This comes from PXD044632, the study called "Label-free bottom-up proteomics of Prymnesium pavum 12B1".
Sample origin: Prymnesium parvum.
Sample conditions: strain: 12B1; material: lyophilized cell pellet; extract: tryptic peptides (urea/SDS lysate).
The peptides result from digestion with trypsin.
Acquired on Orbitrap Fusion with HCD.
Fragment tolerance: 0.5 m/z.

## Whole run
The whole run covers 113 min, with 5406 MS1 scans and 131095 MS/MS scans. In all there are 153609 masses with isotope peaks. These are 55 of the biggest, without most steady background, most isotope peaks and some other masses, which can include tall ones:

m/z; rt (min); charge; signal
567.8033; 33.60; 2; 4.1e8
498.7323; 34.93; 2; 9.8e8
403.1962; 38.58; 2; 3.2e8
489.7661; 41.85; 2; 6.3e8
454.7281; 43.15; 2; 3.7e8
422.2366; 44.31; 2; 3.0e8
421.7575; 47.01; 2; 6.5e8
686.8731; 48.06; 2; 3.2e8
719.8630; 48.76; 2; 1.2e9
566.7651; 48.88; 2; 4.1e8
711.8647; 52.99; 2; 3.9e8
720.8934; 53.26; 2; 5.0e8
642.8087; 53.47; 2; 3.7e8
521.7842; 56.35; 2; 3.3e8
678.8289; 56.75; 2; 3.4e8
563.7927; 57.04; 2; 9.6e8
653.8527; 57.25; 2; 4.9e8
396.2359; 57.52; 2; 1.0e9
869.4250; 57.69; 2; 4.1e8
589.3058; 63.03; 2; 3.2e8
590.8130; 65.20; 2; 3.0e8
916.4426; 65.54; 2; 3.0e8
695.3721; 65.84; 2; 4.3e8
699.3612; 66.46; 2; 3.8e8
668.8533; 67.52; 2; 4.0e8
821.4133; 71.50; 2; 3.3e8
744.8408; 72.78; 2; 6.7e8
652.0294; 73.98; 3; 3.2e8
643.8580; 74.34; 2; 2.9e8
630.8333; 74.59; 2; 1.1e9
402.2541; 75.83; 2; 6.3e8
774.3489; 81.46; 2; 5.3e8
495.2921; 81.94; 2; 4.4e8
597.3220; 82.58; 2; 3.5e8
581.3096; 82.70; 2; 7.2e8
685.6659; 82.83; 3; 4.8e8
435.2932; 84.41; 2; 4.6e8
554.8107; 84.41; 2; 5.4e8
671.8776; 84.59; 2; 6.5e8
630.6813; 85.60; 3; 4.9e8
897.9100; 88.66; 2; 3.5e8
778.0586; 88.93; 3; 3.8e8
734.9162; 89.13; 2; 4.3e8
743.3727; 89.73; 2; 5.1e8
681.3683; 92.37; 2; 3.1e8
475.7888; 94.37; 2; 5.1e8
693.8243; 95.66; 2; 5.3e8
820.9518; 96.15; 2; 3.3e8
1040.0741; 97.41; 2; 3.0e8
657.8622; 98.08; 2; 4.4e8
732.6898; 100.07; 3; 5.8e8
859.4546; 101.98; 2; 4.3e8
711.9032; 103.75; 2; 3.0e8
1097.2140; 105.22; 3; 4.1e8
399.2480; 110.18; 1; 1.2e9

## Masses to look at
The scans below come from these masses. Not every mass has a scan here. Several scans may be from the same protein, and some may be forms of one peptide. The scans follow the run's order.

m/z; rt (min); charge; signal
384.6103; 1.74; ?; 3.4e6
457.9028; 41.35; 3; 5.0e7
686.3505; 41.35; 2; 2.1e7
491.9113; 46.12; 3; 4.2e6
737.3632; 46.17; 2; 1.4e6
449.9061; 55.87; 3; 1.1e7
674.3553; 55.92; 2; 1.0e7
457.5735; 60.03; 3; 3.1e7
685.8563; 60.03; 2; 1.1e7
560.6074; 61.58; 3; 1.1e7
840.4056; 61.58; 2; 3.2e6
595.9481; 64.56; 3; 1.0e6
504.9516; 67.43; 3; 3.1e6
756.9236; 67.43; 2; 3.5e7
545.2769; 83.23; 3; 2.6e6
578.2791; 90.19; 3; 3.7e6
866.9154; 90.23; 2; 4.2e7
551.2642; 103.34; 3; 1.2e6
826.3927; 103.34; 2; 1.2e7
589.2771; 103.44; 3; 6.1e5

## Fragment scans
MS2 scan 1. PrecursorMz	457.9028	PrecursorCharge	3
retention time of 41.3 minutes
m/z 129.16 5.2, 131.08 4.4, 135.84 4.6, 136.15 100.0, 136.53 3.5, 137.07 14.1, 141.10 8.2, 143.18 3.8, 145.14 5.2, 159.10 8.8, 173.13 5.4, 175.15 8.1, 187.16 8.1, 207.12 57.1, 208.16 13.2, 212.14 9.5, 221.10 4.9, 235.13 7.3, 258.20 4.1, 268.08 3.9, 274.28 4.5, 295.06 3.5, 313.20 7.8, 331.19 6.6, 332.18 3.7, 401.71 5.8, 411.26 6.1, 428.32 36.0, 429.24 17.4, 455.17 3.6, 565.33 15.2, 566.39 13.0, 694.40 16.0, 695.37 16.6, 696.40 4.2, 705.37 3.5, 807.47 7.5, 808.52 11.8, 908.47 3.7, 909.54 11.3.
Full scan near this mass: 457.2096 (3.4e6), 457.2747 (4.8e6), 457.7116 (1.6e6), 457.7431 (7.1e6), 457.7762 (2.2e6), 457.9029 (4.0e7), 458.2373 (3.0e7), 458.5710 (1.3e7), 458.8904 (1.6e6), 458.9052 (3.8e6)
Annotation: 175.15: y(1), 331.19: y(3), 428.32: y(4), 694.40: y(6), 908.47: y(8), 235.13: b(2), 313.20: y(3)-H2O, 411.26: y(4)-NH3, 207.12: a(2), 565.33: y(5) or b(6), 136.15: imm Y
Interpretation: AYGTATIEHPGVR - firm
From: sulfate adenylyltransferase (AB1Y20_018687, A0AB34JS56)

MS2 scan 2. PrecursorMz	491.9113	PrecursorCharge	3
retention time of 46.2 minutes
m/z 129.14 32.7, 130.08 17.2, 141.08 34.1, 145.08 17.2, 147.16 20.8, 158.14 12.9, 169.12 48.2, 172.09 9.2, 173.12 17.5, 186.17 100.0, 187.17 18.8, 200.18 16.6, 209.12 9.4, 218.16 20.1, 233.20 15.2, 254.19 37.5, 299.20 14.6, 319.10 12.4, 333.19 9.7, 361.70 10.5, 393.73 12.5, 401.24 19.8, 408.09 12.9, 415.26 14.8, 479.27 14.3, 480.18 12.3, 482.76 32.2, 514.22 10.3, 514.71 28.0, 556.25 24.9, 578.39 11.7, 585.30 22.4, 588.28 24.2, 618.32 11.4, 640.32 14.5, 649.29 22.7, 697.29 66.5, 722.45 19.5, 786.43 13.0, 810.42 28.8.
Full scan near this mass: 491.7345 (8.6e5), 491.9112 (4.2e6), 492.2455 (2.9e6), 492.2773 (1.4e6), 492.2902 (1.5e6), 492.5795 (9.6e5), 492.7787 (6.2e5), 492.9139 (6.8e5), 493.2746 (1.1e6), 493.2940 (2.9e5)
Annotation: 147.16: y(1), 408.09: y(4), 479.27: y(5), 578.39: y(6), 649.29: y(7), 786.43: y(8), 393.73: y(8)++, 514.71: y(11)++, 588.28: y(12)++, 186.17: b(2), 299.20: b(3), 129.14: y(1)-H2O, 333.19: y(3)-H2O, 169.12: b(2)-NH3, 158.14: a(2)
Interpretation: ANLFGNAHAVAGGM[Oxidation]K - firm
From: Uncharacterized protein (AB1Y20_019981, A0AB34JTT7)

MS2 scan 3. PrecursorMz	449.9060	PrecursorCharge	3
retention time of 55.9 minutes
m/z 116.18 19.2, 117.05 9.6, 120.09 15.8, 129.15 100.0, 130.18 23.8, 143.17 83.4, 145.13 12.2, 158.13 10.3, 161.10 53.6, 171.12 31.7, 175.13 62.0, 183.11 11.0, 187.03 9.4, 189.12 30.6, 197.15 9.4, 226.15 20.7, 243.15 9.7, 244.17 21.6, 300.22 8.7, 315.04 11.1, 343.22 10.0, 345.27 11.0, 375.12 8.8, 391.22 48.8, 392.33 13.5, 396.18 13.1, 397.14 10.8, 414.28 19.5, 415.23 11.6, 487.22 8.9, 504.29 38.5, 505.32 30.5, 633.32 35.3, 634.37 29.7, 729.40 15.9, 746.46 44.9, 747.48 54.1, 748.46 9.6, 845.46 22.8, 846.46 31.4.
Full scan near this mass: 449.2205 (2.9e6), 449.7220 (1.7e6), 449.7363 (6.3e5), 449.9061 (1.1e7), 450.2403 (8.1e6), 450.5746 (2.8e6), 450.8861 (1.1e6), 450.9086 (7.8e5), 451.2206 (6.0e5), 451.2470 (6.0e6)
Annotation: 175.13: y(1), 391.22: y(3), 504.29: y(4), 633.32: y(5), 746.46: y(6), 845.46: y(7), 189.12: b(2), 375.12: b(4), 158.13: y(1)-NH3, 729.40: y(6)-NH3, 171.12: b(2)-H2O, 161.10: a(2), 487.22: y(4)-NH3 or y(8)++, 392.33: y(3) isotope
Interpretation: STADKVIELTDR - firm
From: sulfate adenylyltransferase (AB1Y20_018687, A0AB34JS56)

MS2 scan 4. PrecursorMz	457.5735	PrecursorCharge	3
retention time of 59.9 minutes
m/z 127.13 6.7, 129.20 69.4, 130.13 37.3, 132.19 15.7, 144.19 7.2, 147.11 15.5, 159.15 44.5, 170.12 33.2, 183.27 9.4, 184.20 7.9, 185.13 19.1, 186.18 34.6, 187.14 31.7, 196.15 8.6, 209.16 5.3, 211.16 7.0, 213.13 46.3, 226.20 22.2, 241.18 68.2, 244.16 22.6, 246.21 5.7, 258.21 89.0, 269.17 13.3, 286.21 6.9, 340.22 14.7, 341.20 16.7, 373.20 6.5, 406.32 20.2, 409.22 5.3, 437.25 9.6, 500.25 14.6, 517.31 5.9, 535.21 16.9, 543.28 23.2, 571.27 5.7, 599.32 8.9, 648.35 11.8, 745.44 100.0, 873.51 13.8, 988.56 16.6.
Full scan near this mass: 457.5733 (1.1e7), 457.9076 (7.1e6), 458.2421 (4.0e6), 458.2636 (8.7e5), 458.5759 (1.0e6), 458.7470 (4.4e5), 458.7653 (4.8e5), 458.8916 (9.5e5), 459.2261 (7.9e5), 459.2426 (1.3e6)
Annotation: 147.11: y(1), 246.21: y(2), 406.32: y(3), 535.21: y(4), 648.35: y(5), 745.44: y(6), 373.20: y(6)++, 873.51: y(7), 437.25: y(7)++, 988.56: y(8), 543.28: y(9)++, 286.21: b(2), 129.20: y(1)-H2O, 517.31: y(4)-H2O, 269.17: b(2)-NH3, 258.21: a(2), 159.15: imm W
Interpretation: WVPDKPLEC[Carbamidomethyl]VK - firm
From: sulfate adenylyltransferase (AB1Y20_018687, A0AB34JS56)

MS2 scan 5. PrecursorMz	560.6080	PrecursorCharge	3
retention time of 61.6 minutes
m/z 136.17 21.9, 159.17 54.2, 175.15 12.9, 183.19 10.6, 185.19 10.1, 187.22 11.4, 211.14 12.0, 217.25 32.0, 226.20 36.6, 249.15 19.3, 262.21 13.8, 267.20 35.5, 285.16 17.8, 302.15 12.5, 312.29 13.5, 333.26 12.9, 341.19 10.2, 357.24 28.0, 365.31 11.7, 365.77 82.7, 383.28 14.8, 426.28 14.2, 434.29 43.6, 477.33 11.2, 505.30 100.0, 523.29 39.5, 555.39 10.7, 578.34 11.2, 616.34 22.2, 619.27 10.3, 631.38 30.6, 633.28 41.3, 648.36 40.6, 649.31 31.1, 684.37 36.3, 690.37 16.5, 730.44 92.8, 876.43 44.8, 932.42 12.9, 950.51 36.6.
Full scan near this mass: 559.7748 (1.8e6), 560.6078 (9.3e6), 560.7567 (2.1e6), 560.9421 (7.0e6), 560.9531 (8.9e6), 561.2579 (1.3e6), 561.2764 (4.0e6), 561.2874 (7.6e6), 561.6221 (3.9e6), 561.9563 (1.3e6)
Annotation: 175.15: y(1), 333.26: y(3), 434.29: y(4), 505.30: y(5), 633.28: y(6), 730.44: y(7), 365.77: y(7)++, 267.20: b(2), 477.33: b(4), 578.34: b(5), 950.51: b(8), 616.34: y(6)-NH3, 249.15: b(2)-H2O, 631.38: b(6)-H2O, 159.17: imm W
Interpretation: EHPLTAWDPQATTGR - firm
From: Uncharacterized protein (AB1Y20_019981, A0AB34JTT7)

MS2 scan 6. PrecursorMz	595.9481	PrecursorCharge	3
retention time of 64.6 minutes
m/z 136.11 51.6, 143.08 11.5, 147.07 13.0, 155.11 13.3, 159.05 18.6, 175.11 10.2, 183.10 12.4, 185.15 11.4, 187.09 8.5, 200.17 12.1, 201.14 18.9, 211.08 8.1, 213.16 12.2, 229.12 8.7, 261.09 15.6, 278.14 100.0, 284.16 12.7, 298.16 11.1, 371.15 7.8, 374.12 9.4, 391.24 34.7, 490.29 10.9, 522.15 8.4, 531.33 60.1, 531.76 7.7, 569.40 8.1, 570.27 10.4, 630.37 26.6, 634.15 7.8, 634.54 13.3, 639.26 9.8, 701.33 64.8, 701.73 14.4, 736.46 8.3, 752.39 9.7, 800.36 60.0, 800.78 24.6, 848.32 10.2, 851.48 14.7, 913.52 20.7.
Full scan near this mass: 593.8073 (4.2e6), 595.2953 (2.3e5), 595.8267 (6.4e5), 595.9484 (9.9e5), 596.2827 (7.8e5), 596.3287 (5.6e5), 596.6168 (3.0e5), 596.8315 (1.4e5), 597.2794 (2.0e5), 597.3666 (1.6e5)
Annotation: 147.07: y(1), 701.33: y(12)++, 736.46: y(13)++, 200.17: b(2), 183.10: b(2)-NH3, 298.16: b(3)-NH3, 634.54: y(6) or b(11)++, 159.05: imm W
Interpretation: QADAWNHDTIDTASLK - good
From: Myosin motor domain-containing protein (AB1Y20_003988, A0AB34J8H1)

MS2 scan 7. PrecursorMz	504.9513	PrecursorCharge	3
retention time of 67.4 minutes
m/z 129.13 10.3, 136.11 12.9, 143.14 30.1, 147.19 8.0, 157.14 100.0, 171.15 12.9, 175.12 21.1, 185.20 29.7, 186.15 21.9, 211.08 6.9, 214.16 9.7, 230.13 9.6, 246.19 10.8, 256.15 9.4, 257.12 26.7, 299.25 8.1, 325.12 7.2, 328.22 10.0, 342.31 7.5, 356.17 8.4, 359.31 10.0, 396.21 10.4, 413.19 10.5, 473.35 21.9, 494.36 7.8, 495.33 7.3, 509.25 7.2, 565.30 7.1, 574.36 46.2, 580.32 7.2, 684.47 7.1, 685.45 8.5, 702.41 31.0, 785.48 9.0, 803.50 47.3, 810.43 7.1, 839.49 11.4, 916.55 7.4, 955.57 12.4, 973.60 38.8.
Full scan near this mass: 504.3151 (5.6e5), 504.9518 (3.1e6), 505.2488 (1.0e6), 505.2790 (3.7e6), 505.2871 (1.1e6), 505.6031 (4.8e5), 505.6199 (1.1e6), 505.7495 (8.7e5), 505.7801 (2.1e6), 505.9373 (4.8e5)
Annotation: 175.12: y(1), 246.19: y(2), 359.31: y(3), 473.35: y(4), 574.36: y(5), 702.41: y(6), 803.50: y(7), 916.55: y(8), 973.60: y(9), 185.20: b(2), 256.15: b(3), 356.17: b(8)++, 342.31: y(3)-NH3, 684.47: y(6)-H2O, 685.45: y(6)-NH3, 785.48: y(7)-H2O, 955.57: y(9)-H2O, 580.32: b(7)-NH3, 157.14: a(2) or y(1)-H2O, 299.25: b(7)++ or a(4)
Interpretation: AIAANVGITQTNLAR - firm
From: Uncharacterized protein (AB1Y20_019981, A0AB34JTT7)

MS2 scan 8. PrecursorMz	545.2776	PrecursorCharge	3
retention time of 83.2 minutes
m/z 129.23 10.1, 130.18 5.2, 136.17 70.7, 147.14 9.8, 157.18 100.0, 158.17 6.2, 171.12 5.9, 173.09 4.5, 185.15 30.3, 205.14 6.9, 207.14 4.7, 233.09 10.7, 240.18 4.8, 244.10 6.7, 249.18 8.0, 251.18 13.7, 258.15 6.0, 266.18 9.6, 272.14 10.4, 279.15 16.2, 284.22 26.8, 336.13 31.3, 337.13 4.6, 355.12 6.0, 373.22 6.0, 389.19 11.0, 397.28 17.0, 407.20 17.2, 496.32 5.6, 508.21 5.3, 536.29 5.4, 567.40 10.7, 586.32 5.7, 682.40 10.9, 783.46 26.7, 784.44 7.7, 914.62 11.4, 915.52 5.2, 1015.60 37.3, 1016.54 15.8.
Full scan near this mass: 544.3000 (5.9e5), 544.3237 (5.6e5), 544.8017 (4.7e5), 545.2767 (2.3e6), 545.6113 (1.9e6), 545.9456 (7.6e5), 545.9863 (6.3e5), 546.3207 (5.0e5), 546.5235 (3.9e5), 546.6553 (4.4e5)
Annotation: 147.14: y(1), 284.22: y(2), 397.28: y(3), 496.32: y(4), 567.40: y(5), 682.40: y(6), 783.46: y(7), 914.62: y(8), 1015.60: y(9), 508.21: y(9)++, 586.32: y(11)++, 185.15: b(2), 129.23: y(1)-H2O, 266.18: y(2)-H2O, 157.18: a(2), 136.17: imm Y, 784.44: y(7) isotope, 915.52: y(8) isotope, 1016.54: y(9) isotope
Interpretation: ALYDGVTMTDAVLHK - firm
From: GrpE protein homolog (AB1Y20_010577, A0AB34IRG5)

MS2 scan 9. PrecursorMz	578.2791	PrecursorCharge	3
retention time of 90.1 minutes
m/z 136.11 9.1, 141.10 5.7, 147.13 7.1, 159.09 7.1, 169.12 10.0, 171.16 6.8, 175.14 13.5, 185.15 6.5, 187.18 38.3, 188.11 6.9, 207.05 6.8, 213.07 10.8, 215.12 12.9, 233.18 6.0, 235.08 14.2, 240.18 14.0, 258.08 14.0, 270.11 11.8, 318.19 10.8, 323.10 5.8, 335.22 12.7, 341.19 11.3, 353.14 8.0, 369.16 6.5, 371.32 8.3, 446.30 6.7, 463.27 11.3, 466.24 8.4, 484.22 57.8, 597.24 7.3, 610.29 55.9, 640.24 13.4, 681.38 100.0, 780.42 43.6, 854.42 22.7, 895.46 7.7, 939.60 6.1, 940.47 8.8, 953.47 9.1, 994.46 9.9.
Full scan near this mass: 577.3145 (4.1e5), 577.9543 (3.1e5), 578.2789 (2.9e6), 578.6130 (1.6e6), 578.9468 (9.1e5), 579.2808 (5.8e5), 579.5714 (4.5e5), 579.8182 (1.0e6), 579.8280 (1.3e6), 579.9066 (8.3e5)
Annotation: 175.14: y(1), 335.22: y(2), 463.27: y(3), 610.29: y(4), 681.38: y(5), 341.19: y(5)++, 780.42: y(6), 994.46: y(8), 258.08: b(2), 371.32: b(3), 640.24: b(6), 854.42: b(8), 953.47: b(9), 318.19: y(2)-NH3, 446.30: y(3)-NH3, 240.18: b(2)-H2O, 353.14: b(3)-H2O
Interpretation: EQLPDGVDVVAFQC[Carbamidomethyl]R - firm
From: sulfate adenylyltransferase (AB1Y20_018687, A0AB34JS56)

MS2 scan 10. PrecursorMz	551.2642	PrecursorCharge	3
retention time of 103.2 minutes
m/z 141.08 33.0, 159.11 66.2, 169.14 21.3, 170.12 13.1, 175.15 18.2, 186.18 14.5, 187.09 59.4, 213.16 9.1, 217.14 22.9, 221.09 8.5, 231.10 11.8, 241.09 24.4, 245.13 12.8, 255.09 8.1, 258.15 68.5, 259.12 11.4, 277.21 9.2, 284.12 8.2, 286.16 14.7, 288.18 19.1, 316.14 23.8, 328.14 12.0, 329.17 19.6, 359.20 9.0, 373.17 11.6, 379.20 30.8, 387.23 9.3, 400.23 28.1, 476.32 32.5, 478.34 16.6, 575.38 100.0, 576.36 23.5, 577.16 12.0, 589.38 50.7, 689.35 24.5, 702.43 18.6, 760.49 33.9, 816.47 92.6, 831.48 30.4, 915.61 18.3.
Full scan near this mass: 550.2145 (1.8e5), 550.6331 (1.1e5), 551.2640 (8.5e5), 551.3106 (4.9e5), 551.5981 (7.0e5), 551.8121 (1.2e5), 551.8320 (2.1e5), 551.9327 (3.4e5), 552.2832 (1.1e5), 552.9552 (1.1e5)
Annotation: 175.15: y(1), 379.20: y(3), 478.34: y(4), 575.38: y(5), 689.35: y(6), 760.49: y(7), 831.48: y(8), 187.09: b(2), 316.14: b(3), 169.14: b(2)-H2O, 159.11: a(2), 288.18: a(3) or y(5)++, 576.36: y(5) isotope
Interpretation: GEEFNPFAANPVGFR - firm
From: Uncharacterized protein (AB1Y20_019981, A0AB34JTT7)

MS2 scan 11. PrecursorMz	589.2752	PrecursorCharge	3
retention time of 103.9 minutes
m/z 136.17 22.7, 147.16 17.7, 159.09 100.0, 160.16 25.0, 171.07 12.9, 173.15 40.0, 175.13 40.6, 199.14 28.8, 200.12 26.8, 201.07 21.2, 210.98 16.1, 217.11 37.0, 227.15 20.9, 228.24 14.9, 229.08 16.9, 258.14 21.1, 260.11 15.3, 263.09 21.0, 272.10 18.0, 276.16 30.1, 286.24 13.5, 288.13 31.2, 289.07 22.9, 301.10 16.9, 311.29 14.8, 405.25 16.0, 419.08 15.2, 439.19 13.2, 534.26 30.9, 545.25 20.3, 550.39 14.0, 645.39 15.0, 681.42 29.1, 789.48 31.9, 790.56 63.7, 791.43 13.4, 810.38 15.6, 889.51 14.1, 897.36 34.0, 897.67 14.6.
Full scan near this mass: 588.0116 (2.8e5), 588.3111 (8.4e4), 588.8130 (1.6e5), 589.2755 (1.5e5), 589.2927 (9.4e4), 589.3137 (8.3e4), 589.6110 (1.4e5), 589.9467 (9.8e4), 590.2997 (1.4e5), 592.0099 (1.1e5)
Annotation: 175.13: y(1), 276.16: y(2), 405.25: y(3), 534.26: y(4), 810.38: y(6), 897.36: y(7), 258.14: y(2)-H2O, 681.42: y(5) or b(13)++
Interpretation: NLEEAVAAASEFEETR - firm
From: Myosin motor domain-containing protein (AB1Y20_003988, A0AB34J8H1)

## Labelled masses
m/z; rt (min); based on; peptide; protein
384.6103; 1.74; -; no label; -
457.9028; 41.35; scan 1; AYGTATIEHPGVR; sulfate adenylyltransferase (A0AB34JS56)
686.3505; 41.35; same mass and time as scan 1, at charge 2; AYGTATIEHPGVR; sulfate adenylyltransferase (A0AB34JS56)
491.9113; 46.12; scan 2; ANLFGNAHAVAGGM[Oxidation]K; Uncharacterized protein (A0AB34JTT7)
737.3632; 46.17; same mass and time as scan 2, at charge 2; ANLFGNAHAVAGGM[Oxidation]K; Uncharacterized protein (A0AB34JTT7)
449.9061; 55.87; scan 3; STADKVIELTDR; sulfate adenylyltransferase (A0AB34JS56)
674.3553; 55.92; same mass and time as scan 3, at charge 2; STADKVIELTDR; sulfate adenylyltransferase (A0AB34JS56)
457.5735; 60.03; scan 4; WVPDKPLEC[Carbamidomethyl]VK; sulfate adenylyltransferase (A0AB34JS56)
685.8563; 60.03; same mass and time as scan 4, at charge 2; WVPDKPLEC[Carbamidomethyl]VK; sulfate adenylyltransferase (A0AB34JS56)
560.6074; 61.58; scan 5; EHPLTAWDPQATTGR; Uncharacterized protein (A0AB34JTT7)
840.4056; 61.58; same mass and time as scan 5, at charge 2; EHPLTAWDPQATTGR; Uncharacterized protein (A0AB34JTT7)
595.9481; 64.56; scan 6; QADAWNHDTIDTASLK; Myosin motor domain-containing protein (A0AB34J8H1)
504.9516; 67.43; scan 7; AIAANVGITQTNLAR; Uncharacterized protein (A0AB34JTT7)
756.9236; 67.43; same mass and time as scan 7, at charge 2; AIAANVGITQTNLAR; Uncharacterized protein (A0AB34JTT7)
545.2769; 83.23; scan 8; ALYDGVTMTDAVLHK; GrpE protein homolog (A0AB34IRG5)
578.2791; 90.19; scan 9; EQLPDGVDVVAFQC[Carbamidomethyl]R; sulfate adenylyltransferase (A0AB34JS56)
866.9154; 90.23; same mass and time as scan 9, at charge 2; EQLPDGVDVVAFQC[Carbamidomethyl]R; sulfate adenylyltransferase (A0AB34JS56)
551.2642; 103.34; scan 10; GEEFNPFAANPVGFR; Uncharacterized protein (A0AB34JTT7)
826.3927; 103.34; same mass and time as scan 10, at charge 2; GEEFNPFAANPVGFR; Uncharacterized protein (A0AB34JTT7)
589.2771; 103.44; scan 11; NLEEAVAAASEFEETR; Myosin motor domain-containing protein (A0AB34J8H1)

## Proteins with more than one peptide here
- Scans 1, 3, 4 and 9: 4 peptides of sulfate adenylyltransferase (AB1Y20_018687, A0AB34JS56). These scans cover residues 54-65, 142-165 and 200-214 of its 416 residues.
- Scans 2, 5, 7 and 10: 4 peptides of Uncharacterized protein (AB1Y20_019981, A0AB34JTT7). These scans cover residues 76-90, 284-298, 545-559 and 853-867 of its 876 residues.
- Scans 6 and 11: 2 peptides of Myosin motor domain-containing protein (AB1Y20_003988, A0AB34J8H1). These scans cover residues 2121-2136 and 3567-3582 of its 3960 residues.